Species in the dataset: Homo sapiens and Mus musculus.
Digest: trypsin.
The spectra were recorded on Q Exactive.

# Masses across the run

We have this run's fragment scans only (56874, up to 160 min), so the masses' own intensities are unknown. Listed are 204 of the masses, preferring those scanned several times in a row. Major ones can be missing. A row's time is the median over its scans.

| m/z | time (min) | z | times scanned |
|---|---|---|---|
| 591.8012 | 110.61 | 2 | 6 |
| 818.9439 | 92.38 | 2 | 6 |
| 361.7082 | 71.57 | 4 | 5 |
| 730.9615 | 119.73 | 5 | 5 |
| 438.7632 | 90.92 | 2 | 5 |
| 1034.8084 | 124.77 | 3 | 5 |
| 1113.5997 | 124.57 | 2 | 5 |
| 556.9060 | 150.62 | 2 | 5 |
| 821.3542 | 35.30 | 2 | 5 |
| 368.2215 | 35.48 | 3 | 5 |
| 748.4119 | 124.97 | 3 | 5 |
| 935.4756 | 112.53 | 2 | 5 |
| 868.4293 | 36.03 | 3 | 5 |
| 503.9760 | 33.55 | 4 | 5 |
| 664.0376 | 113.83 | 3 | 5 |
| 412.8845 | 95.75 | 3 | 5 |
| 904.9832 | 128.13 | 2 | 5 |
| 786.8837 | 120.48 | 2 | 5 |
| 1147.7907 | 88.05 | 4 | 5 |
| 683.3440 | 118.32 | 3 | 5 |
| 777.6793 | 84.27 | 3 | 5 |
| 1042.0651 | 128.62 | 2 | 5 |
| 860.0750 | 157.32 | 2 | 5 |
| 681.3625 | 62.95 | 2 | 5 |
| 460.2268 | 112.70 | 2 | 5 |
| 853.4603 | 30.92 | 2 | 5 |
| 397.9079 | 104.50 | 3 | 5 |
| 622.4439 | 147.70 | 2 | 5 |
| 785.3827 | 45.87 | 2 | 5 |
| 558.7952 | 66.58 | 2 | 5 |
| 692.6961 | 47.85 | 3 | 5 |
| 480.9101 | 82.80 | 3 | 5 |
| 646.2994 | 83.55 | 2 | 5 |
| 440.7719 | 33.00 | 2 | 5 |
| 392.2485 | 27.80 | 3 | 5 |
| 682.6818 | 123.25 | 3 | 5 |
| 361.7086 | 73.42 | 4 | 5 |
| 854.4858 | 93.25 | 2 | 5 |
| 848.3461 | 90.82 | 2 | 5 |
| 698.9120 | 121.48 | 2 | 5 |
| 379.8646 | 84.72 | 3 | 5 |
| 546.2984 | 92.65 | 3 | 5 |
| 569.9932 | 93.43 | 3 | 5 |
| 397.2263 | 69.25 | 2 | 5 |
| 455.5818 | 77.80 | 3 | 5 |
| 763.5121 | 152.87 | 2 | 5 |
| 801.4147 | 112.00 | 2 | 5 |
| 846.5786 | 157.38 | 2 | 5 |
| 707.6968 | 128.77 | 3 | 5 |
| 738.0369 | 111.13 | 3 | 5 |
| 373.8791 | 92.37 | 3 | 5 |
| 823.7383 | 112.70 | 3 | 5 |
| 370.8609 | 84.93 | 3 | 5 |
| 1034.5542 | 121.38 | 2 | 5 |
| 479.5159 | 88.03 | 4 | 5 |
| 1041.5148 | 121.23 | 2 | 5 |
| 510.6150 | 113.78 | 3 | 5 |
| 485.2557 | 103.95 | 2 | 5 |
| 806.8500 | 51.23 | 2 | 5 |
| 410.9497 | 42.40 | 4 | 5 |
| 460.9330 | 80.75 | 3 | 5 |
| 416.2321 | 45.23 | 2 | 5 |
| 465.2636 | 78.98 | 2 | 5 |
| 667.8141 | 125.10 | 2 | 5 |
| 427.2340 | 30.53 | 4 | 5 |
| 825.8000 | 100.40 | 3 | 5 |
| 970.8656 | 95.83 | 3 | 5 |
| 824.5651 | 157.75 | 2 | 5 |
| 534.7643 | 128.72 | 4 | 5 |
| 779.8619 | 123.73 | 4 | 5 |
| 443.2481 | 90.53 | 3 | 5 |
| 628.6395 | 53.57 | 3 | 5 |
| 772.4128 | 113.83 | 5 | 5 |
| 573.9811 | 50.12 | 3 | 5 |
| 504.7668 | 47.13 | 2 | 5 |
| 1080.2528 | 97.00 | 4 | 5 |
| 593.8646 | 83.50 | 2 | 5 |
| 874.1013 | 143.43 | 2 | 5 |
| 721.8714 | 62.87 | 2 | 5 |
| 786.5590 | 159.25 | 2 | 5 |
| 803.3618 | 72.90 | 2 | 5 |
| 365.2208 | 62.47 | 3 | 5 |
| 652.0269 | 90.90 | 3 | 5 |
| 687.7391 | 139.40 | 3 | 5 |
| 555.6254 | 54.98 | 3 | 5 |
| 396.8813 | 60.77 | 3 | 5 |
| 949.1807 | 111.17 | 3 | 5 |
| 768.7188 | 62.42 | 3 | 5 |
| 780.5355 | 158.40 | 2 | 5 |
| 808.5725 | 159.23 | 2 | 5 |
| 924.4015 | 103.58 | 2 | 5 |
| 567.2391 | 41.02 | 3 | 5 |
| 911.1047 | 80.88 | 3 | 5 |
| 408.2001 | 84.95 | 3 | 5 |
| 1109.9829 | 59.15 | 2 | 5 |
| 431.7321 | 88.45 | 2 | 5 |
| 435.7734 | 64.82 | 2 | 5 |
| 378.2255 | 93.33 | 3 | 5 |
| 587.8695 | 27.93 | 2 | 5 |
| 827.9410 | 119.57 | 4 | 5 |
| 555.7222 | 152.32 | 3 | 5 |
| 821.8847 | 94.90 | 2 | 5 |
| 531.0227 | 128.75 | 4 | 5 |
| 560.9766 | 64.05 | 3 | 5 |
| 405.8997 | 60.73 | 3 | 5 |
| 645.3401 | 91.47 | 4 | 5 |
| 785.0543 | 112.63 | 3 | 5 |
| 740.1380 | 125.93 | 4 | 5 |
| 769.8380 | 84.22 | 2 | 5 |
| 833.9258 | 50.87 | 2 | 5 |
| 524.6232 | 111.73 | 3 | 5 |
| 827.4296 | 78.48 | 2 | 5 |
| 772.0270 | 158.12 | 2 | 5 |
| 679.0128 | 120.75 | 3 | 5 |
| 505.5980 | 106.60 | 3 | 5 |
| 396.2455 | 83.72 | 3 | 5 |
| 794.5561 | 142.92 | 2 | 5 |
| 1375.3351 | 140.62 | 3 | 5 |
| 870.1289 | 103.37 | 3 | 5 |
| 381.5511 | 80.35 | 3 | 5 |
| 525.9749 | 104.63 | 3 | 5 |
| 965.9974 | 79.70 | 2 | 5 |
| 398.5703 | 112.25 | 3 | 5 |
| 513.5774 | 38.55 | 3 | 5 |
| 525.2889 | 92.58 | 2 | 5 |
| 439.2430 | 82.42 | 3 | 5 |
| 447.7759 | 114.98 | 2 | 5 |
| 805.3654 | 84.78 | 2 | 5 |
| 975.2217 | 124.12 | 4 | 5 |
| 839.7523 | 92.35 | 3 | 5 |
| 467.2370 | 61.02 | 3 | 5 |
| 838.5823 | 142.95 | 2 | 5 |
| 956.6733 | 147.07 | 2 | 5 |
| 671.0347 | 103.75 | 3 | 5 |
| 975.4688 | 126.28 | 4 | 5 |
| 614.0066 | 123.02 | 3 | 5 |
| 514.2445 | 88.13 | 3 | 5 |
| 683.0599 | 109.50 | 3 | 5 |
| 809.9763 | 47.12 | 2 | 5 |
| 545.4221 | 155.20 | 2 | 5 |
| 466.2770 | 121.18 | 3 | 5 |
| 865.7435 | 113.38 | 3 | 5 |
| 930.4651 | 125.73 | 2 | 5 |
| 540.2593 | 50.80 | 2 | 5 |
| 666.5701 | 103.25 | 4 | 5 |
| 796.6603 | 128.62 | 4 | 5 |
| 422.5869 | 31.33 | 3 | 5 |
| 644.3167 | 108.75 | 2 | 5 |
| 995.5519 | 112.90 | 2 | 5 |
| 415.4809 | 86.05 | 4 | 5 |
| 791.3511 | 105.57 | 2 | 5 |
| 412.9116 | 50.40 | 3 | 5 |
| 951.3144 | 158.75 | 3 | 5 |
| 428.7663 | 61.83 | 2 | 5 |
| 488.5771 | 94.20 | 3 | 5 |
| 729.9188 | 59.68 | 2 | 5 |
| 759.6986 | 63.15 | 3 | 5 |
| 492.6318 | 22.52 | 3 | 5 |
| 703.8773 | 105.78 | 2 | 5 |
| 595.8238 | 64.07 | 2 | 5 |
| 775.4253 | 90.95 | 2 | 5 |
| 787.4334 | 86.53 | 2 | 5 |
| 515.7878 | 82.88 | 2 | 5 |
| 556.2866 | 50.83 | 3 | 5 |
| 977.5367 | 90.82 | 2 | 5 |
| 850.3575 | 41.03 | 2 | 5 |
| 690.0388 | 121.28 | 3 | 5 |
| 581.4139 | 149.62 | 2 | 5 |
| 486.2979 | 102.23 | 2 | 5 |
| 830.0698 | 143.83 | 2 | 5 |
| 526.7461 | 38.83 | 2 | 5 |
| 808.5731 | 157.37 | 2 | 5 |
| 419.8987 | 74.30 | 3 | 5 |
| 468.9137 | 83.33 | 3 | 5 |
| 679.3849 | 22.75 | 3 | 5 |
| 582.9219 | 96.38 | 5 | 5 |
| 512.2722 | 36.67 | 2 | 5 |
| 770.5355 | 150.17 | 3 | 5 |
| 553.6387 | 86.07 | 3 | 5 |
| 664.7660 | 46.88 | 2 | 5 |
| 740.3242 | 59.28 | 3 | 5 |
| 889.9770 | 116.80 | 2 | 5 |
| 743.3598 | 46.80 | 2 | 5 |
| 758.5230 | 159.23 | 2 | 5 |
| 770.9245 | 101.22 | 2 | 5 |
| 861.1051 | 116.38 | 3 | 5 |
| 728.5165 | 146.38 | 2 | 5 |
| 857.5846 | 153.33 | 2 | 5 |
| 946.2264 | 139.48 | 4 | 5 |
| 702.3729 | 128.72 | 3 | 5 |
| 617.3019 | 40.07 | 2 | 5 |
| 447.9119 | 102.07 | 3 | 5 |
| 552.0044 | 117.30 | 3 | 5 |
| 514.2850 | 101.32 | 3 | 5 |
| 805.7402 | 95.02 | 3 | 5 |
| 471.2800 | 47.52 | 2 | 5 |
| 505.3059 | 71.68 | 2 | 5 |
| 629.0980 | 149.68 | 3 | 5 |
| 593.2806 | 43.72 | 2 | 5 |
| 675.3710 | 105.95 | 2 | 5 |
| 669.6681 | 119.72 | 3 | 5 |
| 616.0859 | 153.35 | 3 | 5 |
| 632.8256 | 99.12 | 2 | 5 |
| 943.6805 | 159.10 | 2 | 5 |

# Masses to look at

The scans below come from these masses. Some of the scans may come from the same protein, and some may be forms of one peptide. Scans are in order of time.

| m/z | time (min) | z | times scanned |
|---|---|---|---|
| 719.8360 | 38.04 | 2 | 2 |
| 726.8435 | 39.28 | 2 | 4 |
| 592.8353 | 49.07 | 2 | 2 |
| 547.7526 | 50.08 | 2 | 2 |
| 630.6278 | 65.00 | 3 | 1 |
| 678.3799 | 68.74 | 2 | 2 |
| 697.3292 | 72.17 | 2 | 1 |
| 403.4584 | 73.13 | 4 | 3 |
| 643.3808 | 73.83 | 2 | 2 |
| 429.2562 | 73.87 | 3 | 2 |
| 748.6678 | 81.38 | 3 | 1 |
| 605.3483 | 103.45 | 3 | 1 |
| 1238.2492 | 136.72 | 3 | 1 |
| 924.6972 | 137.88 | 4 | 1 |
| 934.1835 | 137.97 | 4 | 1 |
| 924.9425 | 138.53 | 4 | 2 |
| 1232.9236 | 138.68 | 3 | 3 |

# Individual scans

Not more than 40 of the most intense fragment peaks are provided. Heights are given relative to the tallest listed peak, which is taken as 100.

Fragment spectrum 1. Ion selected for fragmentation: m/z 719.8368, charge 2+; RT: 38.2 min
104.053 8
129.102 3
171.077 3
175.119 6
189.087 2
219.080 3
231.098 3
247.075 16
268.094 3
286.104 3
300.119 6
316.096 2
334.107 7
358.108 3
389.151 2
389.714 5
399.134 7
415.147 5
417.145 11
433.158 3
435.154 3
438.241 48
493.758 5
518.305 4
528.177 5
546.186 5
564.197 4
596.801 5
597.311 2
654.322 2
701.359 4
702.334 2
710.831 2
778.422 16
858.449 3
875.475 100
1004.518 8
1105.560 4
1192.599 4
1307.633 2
Peak labels: 104.05 Imm-M | 171.08 ST-H2O internal | 175.12 y1 | 189.09 ST internal | 219.08 a2 | 231.10 TE internal | 247.08 b2 | 316.10 b3-H2O | 334.11 b3 | 389.71 y6²⁺ | 417.15 b4-H2O | 433.16 DSTE internal | 435.15 b4 | 438.24 y7²⁺ | 493.76 y8-H2O²⁺ | 518.31 y4 | 546.19 b5-H2O | 564.20 b5 | 596.80 y10²⁺ | 654.32 y11²⁺ | 701.36 PPYSQK internal | 710.83 prec-H2O²⁺ | 778.42 y6 | 858.45 y7-NH3 | 875.48 y7 | 1004.52 y8 | 1105.56 y9 | 1192.60 y10 | 1307.63 y11
Top candidate: MDSTEPPYSQKR (99%)
Protein: Elongation factor 1-alpha 1 (EEF1A1, P68104) (or a close relative)

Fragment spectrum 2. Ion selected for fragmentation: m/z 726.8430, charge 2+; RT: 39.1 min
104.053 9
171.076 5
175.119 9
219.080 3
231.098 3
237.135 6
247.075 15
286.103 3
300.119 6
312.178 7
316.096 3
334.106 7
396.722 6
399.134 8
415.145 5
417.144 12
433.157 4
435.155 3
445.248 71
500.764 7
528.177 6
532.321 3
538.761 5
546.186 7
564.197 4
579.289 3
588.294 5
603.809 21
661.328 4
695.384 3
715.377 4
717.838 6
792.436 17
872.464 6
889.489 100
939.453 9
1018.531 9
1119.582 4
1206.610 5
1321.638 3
Compared with scan 1, the neutral mass is about 14.01 Da heavier. Shared peaks include scan 1's b2, b3, b4, b5 and y1. Moved by the same mass, divided by the ion's charge: that scan's y4 to 532.32, y6 to 792.44, y6²⁺ to 396.72, y7 to 889.49, y7²⁺ to 445.25.
Peak labels: 104.05 Imm-M | 175.12 y1 | 219.08 a2 | 231.10 TE internal | 247.08 b2 | 316.10 b3-H2O | 334.11 b3 | 396.72 y6²⁺ | 417.14 b4-H2O | 433.16 DSTE internal | 435.16 b4 | 445.25 y7²⁺ | 500.76 y8-H2O²⁺ | 532.32 y4 | 546.19 b5-H2O | 564.20 b5 | 603.81 y10²⁺ | 661.33 y11²⁺ | 695.38 y5 | 715.38 PPYSQK(+14.02) internal | 717.84 prec-H2O²⁺ | 792.44 y6 | 872.46 y7-NH3 | 889.49 y7 | 1018.53 y8 | 1119.58 y9 | 1206.61 y10 | 1321.64 y11
Top candidate: MDSTEPPYSQK(+14.02)R (85%)
Protein: Elongation factor 1-alpha 1 (EEF1A1, P68104) (or a close relative)

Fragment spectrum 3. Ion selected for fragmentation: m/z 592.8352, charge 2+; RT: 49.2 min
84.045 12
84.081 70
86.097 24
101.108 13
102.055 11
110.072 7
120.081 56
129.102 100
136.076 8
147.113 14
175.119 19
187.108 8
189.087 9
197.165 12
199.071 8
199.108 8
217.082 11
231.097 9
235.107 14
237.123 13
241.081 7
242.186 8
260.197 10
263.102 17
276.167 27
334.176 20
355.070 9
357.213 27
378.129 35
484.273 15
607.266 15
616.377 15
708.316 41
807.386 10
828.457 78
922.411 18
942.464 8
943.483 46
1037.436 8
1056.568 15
Peak labels: 84.05 Imm-Q-NH3 | 84.08 Imm-K-NH3 | 86.10 Imm-L/I | 101.11 a1 | 175.12 y1 | 242.19 b2 | 357.21 b3 | 616.38 y5 | 828.46 y7 | 943.48 y8 | 1056.57 y9
Top candidate: KIDPDQTVIR (99%)
Protein: Zinc finger FYVE domain-containing protein 16 (ZFYVE16, Q7Z3T8)
Apparently also in the isolation window: FDDVTSEDTR (2+), giving 263.10 b2 | 276.17 y2 | 378.13 b3 | 607.27 y5 | 708.32 y6 | 807.39 y7 | 922.41 y8 | 1037.44 y9

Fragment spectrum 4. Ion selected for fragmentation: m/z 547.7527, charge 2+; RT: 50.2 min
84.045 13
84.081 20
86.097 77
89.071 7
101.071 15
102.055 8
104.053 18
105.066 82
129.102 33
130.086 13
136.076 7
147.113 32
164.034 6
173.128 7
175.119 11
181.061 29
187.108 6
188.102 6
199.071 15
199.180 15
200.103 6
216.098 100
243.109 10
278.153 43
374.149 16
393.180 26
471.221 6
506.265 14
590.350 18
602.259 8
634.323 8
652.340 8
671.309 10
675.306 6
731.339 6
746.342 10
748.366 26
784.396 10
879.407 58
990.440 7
Peak labels: 84.05 Imm-Q-NH3 | 84.08 Imm-K-NH3 | 86.10 Imm-L/I | 101.07 Imm-Q | 104.05 Imm-M | 129.10 y1-H2O | 130.09 y1-NH3 | 147.11 y1 | 188.10 a2 | 199.07 b2-NH3 | 216.10 b2 | 243.11 NQ internal | 278.15 y2 | 374.15 QMN internal | 393.18 y3 | 471.22 NQID internal | 506.27 y4 | 634.32 y5 | 731.34 y6-NH3 | 748.37 y6 | 879.41 y7 | 990.44 y8-NH3
Top candidate: SQMNQIDMK (99%)
Protein: Zinc finger FYVE domain-containing protein 16 (ZFYVE16, Q7Z3T8)

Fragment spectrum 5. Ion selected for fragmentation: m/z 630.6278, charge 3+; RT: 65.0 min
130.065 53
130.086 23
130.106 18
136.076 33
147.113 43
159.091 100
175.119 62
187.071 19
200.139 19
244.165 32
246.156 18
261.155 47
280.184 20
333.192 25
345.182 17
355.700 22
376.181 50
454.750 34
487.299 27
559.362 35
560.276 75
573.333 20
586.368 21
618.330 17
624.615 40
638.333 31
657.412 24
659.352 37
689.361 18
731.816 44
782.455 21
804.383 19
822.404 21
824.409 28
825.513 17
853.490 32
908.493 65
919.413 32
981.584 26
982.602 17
Peak labels: 130.09 y1-NH3 | 147.11 y1 | 159.09 Imm-W | 187.07 b2 | 261.16 y3 | 345.18 y7²⁺ | 376.18 y4 | 638.33 b6-H2O | 689.36 y7 | 731.82 y13²⁺ | 804.38 y8 | 824.41 b7-H2O | 919.41 y9
Top candidate: EGIKPMWEDDANKN(+0.98)GGK (98%)
Protein: Eukaryotic translation initiation factor 4E type 2 (EIF4E2, O60573)

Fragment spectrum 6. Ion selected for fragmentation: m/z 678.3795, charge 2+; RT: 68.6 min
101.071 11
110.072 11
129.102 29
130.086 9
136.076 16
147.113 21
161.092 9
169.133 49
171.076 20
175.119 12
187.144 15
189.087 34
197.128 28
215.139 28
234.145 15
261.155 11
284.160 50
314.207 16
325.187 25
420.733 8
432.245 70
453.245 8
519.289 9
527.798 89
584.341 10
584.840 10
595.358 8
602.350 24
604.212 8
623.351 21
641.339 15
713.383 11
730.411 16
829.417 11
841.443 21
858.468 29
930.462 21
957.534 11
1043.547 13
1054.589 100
Peak labels: 101.07 Imm-Q | 129.10 y1-H2O | 130.09 y1-NH3 | 147.11 y1 | 161.09 a2 | 169.13 PV-CO internal | 171.08 b2-H2O | 187.14 TI-CO internal | 189.09 b2 | 197.13 PV internal | 215.14 TI internal | 234.15 y2 | 284.16 b3-H2O | 325.19 PVQ internal | 420.73 y8-H2O²⁺ | 432.25 y4 | 453.25 PVQQ internal | 519.29 y10-NH3²⁺ | 527.80 y10²⁺ | 584.34 y11²⁺ | 584.84 y11²⁺ 13C | 602.35 y6 | 623.35 PVQQGL internal | 713.38 y7-NH3 | 730.41 y7 | 841.44 y8-NH3 | 858.47 y8 | 957.53 y9 | 1054.59 y10
Top candidate: STIPVQQGLPTSK (99%)
Protein: Zinc finger FYVE domain-containing protein 16 (ZFYVE16, Q7Z3T8)

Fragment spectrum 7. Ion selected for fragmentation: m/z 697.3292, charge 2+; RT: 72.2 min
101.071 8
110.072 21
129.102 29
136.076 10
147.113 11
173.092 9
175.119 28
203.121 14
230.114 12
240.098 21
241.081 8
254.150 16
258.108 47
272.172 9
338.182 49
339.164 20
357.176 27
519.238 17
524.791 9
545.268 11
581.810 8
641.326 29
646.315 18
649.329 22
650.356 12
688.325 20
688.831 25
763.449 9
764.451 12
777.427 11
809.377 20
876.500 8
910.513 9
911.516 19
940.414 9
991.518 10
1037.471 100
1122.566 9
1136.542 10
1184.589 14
Peak labels: 101.07 a1 | 136.08 Imm-Y | 175.12 y1 | 230.11 a2 | 240.10 b2-H2O | 241.08 b2-NH3 | 258.11 b2 | 272.17 y2 | 339.16 b3-H2O | 357.18 b3 | 519.24 y9²⁺ | 545.27 y5 | 646.32 y6 | 688.33 prec-H2O²⁺ | 688.83 prec-H2O²⁺ 13C | 809.38 y7 | 940.41 y8 | 1037.47 y9 | 1136.54 y10
Top candidate: QEVPMYTGSEPR (90%)
Apparently also in the isolation window: ATVMDVKPVDYR (2+), giving 173.09 b2 | 338.18 y2 | 649.33 y5 | 777.43 y6 | 991.52 y8 | 1122.57 y9

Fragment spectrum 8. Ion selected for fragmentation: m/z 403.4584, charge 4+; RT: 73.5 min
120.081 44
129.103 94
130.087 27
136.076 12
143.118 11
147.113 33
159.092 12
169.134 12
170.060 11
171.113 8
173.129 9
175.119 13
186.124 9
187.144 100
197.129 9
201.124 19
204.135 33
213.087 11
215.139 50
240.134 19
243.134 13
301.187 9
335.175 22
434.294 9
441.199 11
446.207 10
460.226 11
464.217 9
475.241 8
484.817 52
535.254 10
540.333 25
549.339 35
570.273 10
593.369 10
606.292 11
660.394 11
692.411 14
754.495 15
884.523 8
Peak labels: 120.08 Imm-F | 129.10 y1-H2O | 130.09 y1-NH3 | 147.11 y1 | 186.12 y2-H2O | 187.14 a2 | 197.13 b2-H2O | 204.14 y2 | 215.14 b2 | 243.13 IE internal | 335.18 y3 | 446.21 y4-H2O | 464.22 y4 | 535.25 y5 | 570.27 y10²⁺ | 606.29 y6
Top candidate: TIEKFEKEAAEMGK (99%)
Protein: Elongation factor 1-alpha 1 (EEF1A1, P68104) (or a close relative)

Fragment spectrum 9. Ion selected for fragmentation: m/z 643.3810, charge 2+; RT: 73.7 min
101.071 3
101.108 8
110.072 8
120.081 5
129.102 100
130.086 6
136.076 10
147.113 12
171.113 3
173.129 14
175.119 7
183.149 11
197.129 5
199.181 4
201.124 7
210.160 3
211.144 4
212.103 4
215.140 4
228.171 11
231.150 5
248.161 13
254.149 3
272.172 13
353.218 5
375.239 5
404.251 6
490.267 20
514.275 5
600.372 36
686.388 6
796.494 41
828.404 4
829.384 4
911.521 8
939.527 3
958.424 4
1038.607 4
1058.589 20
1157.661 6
Peak labels: 101.11 a1 | 120.08 Imm-F | 129.10 y1-H2O | 130.09 y1-NH3 | 147.11 y1 | 173.13 VT-CO internal | 197.13 PV internal | 201.12 VT internal | 210.16 b2-H2O | 211.14 b2-NH3 | 228.17 b2 | 248.16 y2 | 254.15 PVG internal | 353.22 VPVG internal | 375.24 b3 | 404.25 y4 | 490.27 b4 | 600.37 y6 | 686.39 b6 | 796.49 y8 | 911.52 y9 | 939.53 b9 | 1038.61 b10 | 1058.59 y10 | 1157.66 y11
Top candidate: KVFDPVPVGVTK (99%)
Protein: ATP-dependent RNA helicase A (DHX9, Q08211)

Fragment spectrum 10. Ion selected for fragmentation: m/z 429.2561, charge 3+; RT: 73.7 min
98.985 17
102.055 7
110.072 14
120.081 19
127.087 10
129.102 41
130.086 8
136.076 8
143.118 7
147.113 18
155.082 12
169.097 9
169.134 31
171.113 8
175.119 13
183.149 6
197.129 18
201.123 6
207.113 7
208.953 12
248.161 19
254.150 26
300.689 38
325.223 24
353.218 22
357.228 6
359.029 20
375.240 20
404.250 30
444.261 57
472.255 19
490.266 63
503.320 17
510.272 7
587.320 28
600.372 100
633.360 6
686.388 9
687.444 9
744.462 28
The same neutral mass as scan 9, at another charge and at about the same time. Shared peaks include scan 9's b3, b4, b6, y1, y2, y4 and y6.
Peak labels: 120.08 Imm-F | 129.10 y1-H2O | 130.09 y1-NH3 | 147.11 y1 | 169.13 PV-CO internal | 197.13 PV internal | 201.12 VT internal | 248.16 y2 | 254.15 PVG internal | 300.69 y6²⁺ | 353.22 VPVG internal | 357.23 b3-H2O | 375.24 b3 | 404.25 y4 | 472.26 b4-H2O | 490.27 b4 | 503.32 y5 | 587.32 b5 | 600.37 y6 | 686.39 b6
Top candidate: KVFDPVPVGVTK (99%)
Protein: ATP-dependent RNA helicase A (DHX9, Q08211)

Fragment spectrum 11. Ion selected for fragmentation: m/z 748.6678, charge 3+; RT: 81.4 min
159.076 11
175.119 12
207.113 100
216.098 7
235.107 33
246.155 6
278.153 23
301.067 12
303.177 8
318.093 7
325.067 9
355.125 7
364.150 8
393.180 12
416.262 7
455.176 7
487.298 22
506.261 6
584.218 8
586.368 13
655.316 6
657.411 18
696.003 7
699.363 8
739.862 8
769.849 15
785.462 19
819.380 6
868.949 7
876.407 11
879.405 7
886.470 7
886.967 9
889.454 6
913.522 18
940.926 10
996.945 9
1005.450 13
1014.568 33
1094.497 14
Compared with scan 4, this peptide measures about 1149.49 Da heavier. The peaks in common include scan 4's y2, y3, y4 and y7.
Peak labels: 207.11 a2 | 216.10 SQ internal | 235.11 b2 | 278.15 y2 | 364.15 b3 | 393.18 y3 | 506.26 y4 | 655.32 y11²⁺ | 769.85 y13²⁺ | 819.38 y14²⁺ | 876.41 y15²⁺ | 879.41 y7 | 940.93 y16²⁺ | 1005.45 y17²⁺ | 1094.50 y9
Top candidate: SFEENVNDSKSQMNQIDMK (99%)
Protein: Zinc finger FYVE domain-containing protein 16 (ZFYVE16, Q7Z3T8)

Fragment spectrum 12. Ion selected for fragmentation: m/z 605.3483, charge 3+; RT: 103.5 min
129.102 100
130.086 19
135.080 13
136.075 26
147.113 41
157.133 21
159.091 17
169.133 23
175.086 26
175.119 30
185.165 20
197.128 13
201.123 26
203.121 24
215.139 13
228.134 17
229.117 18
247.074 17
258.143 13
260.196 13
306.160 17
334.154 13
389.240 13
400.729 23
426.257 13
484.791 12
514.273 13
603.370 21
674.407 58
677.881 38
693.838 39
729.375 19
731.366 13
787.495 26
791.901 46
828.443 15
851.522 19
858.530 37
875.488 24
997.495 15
Peak labels: 129.10 y1-H2O | 130.09 y1-NH3 | 147.11 y1 | 258.14 y2-H2O | 389.24 y3 | 484.79 y9-H2O²⁺ | 514.27 b9²⁺ | 603.37 y5 | 674.41 y6 | 729.38 b6 | 787.50 y7 | 828.44 b7 | 858.53 y8
Top candidate: VKKEDEVQAIATLIEK (99%)
Protein: Coiled-coil domain-containing protein 43 (CCDC43, Q96MW1)

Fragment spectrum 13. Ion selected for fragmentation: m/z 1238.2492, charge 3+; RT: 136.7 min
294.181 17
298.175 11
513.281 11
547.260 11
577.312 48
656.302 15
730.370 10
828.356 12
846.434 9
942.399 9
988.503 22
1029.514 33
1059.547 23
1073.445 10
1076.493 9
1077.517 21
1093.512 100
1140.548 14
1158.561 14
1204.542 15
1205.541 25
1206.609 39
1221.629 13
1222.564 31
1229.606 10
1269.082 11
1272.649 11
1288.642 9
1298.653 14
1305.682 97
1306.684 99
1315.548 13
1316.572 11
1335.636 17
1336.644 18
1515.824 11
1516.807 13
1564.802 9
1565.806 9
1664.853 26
Peak labels: 294.18 y2 | 298.18 PIS internal | 547.26 y9²⁺ | 577.31 y4 | 656.30 PISGWN(+0.98) internal | 988.50 b9 | 1029.51 y9-CH4SO | 1059.55 b10 | 1076.49 y9-NH3 | 1093.51 y9 | 1158.56 y10-CH4SO | 1204.54 y21²⁺ | 1205.54 y10-NH3 | 1206.61 b11 | 1222.56 y10 | 1288.64 b12-NH3 | 1305.68 b12 | 1306.68 b12 13C | 1335.64 y11 | 1336.64 y11 13C | 1515.82 b14
Top candidate: KIGYNPDTVAFVPISGWN(+0.98)GDNMLEPSANM(+15.99)PWFK (70%); else KIGYNPDTVAFVPISGWNGDN(+0.98)MLEPSANM(+15.99)PWFK (10%)
Same sequence; the site is what is uncertain.
Protein: Elongation factor 1-alpha 1 (EEF1A1, P68104) (or a close relative)

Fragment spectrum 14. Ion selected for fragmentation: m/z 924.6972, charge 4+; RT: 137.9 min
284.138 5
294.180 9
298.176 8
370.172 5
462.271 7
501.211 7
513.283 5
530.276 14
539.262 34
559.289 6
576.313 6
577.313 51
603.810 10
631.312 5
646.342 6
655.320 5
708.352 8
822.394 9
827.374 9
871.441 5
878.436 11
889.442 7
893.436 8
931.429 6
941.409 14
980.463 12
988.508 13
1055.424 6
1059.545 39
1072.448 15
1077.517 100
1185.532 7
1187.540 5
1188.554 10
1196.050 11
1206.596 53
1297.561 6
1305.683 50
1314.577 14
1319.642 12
Peak labels: 284.14 PW internal | 294.18 y2 | 298.18 PIS internal | 370.17 PSAN internal | 462.27 b4 | 501.21 PSANM internal | 530.28 b10²⁺ | 539.26 y9²⁺ | 559.29 b5-NH3 | 576.31 b5 | 577.31 y4 | 603.81 b11²⁺ | 631.31 PDTVAF internal | 655.32 PISGWN internal | 708.35 y5 | 822.39 y6 | 889.44 b8 | 893.44 y7 | 980.46 y8 | 988.51 b9 | 1059.55 b10 | 1077.52 y9 | 1187.54 y21-NH3²⁺ | 1188.55 y10-H2O | 1196.05 y21²⁺ | 1305.68 b12 | 1319.64 y11
Top candidate: KIGYNPDTVAFVPISGWNGDNMLEPSANMPWFK (90%)
Protein: Elongation factor 1-alpha 1 (EEF1A1, P68104) (or a close relative)

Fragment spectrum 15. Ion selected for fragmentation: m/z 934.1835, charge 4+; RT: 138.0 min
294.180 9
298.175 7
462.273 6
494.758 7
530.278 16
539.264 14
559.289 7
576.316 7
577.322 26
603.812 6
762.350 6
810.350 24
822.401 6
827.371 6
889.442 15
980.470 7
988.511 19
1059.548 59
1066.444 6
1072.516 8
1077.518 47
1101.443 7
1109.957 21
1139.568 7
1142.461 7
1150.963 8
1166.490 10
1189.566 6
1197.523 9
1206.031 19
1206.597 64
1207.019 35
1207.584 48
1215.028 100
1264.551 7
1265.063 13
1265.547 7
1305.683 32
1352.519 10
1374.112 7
Peak labels: 294.18 y2 | 298.18 PIS internal | 462.27 b4 | 494.76 b9²⁺ | 530.28 b10²⁺ | 539.26 y9²⁺ | 559.29 b5-NH3 | 576.32 b5 | 577.32 y4 | 603.81 b11²⁺ | 822.40 y6 | 889.44 b8 | 980.47 y8 | 988.51 b9 | 1059.55 b10 | 1066.44 y18²⁺ | 1077.52 y9 | 1101.44 y19-NH3²⁺ | 1109.96 y19²⁺ | 1166.49 y20²⁺ | 1206.03 y21-H2O²⁺ | 1215.03 y21²⁺ | 1264.55 y22²⁺ | 1265.06 y22²⁺ 13C | 1305.68 b12
Top candidate: KIGYNPDTVAFVPISGWNGDNMLEPSANMPWFK with a calcium ion in place of two protons (+37.947 Da) (unlocalised) (40%)
Protein: Elongation factor 1-alpha 1 (EEF1A1, P68104) (or a close relative), if the peptide is right

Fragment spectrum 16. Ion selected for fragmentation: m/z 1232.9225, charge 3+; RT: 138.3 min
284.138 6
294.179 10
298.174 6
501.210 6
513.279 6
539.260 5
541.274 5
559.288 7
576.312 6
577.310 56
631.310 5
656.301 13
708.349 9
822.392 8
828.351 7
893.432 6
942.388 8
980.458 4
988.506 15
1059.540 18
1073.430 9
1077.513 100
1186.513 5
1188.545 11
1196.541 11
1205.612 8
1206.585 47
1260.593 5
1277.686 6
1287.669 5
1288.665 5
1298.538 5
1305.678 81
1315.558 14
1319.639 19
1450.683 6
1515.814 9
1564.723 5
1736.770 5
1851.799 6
Compared with scan 14, this peptide measures about 0.99 Da heavier. Recurring here: that scan's y4, y5, y6, y7, y8, y9, y9²⁺ and y11. Moved by the same mass, divided by the ion's charge: that scan's y21²⁺ to 1196.54.
Peak labels: 284.14 PW internal | 294.18 y2 | 298.17 PIS internal | 501.21 PSANM internal | 539.26 y9²⁺ | 541.27 PISGW internal | 559.29 b5-NH3 | 576.31 b5 | 577.31 y4 | 631.31 PDTVAF internal | 656.30 PISGWN(+0.98) internal | 708.35 y5 | 822.39 y6 | 893.43 y7 | 980.46 y8 | 988.51 b9 | 1059.54 b10 | 1077.51 y9 | 1188.55 y10-H2O | 1196.54 y21²⁺ | 1277.69 a12 | 1287.67 b12-H2O | 1288.67 b12-H2O 13C | 1305.68 b12 | 1319.64 y11 | 1450.68 y12 | 1515.81 b14 | 1564.72 y13 | 1736.77 y15 | 1851.80 y16
Top candidate: KIGYNPDTVAFVPISGWN(+0.98)GDNMLEPSANMPWFK (98%)
Protein: Elongation factor 1-alpha 1 (EEF1A1, P68104) (or a close relative)

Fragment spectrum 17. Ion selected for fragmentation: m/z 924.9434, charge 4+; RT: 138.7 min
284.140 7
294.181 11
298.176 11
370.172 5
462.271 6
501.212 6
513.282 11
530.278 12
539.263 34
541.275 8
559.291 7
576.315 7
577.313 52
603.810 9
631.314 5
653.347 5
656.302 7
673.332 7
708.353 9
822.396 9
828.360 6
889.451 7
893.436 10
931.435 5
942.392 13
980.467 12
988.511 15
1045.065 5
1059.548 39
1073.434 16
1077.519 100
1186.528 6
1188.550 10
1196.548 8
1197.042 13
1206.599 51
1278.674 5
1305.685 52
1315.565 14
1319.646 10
Same neutral mass as scan 16, at another charge and at about the same time. The peaks in common include that scan's y5, y6, y7, y8, y9, y9²⁺, y11 and y21²⁺.
Peak labels: 284.14 PW internal | 294.18 y2 | 298.18 PIS internal | 370.17 PSAN internal | 462.27 b4 | 501.21 PSANM internal | 530.28 b10²⁺ | 539.26 y9²⁺ | 541.28 PISGW internal | 559.29 b5-NH3 | 576.32 b5 | 577.31 y4 | 603.81 b11²⁺ | 631.31 PDTVAF internal | 653.35 b12²⁺ | 656.30 PISGWN(+0.98) internal | 708.35 y5 | 822.40 y6 | 893.44 y7 | 980.47 y8 | 988.51 b9 | 1059.55 b10 | 1077.52 y9 | 1188.55 y10-H2O | 1196.55 y21²⁺ | 1197.04 y21²⁺ 13C | 1305.69 b12 | 1319.65 y11
Top candidate: KIGYNPDTVAFVPISGWN(+0.98)GDNMLEPSANMPWFK (70%); else KIGYNPDTVAFVPISGWNGDN(+0.98)MLEPSANMPWFK (15%)
Same sequence; the site is what is uncertain.
Protein: Elongation factor 1-alpha 1 (EEF1A1, P68104) (or a close relative)

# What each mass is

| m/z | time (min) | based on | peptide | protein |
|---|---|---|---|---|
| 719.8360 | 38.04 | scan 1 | MDSTEPPYSQKR | EEF1A1 (or a close relative) |
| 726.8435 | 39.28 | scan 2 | MDSTEPPYSQK(+14.02)R | EEF1A1 (or a close relative) |
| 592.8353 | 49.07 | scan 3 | KIDPDQTVIR | ZFYVE16 |
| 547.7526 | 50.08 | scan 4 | SQMNQIDMK | ZFYVE16 |
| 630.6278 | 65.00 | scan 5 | EGIKPMWEDDANKN(+0.98)GGK | EIF4E2 |
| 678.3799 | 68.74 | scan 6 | STIPVQQGLPTSK | ZFYVE16 |
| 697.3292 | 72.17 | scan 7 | QEVPMYTGSEPR | - |
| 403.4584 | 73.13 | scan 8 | TIEKFEKEAAEMGK | EEF1A1 (or a close relative) |
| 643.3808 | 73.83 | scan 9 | KVFDPVPVGVTK | DHX9 |
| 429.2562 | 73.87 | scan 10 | KVFDPVPVGVTK | DHX9 |
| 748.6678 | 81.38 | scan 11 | SFEENVNDSKSQMNQIDMK | ZFYVE16 |
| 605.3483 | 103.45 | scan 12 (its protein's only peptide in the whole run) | VKKEDEVQAIATLIEK | CCDC43 (rests on one peptide) |
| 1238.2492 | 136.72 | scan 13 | KIGYNPDTVAFVPISGWN(+0.98)GDNMLEPSANM(+15.99)PWFK (site uncertain) | EEF1A1 (or a close relative) |
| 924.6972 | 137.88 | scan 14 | KIGYNPDTVAFVPISGWNGDNMLEPSANMPWFK | EEF1A1 (or a close relative) |
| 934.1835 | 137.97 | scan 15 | KIGYNPDTVAFVPISGWNGDNMLEPSANMPWFK, carrying a calcium ion in place of two protons (+37.947 Da) at an undetermined site (only a guess) | EEF1A1 (or a close relative), if the peptide is right |
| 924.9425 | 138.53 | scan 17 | KIGYNPDTVAFVPISGWN(+0.98)GDNMLEPSANMPWFK (site uncertain) | EEF1A1 (or a close relative) |
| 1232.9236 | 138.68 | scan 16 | KIGYNPDTVAFVPISGWN(+0.98)GDNMLEPSANMPWFK | EEF1A1 (or a close relative) |

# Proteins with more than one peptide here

- Scans 1, 2, 8, 13, 14, 16 and 17: 3 peptides of Elongation factor 1-alpha 1 (EEF1A1, P68104). These scans cover residues 38-51, 155-166 and 180-212 of its 462 residues. Each could also come from a close relative. Scan 15 may belong here too.
- Scans 3, 4, 6 and 11: 4 peptides of Zinc finger FYVE domain-containing protein 16 (ZFYVE16, Q7Z3T8). These scans cover residues 455-464, 549-567 and 615-627 of its 1539 residues.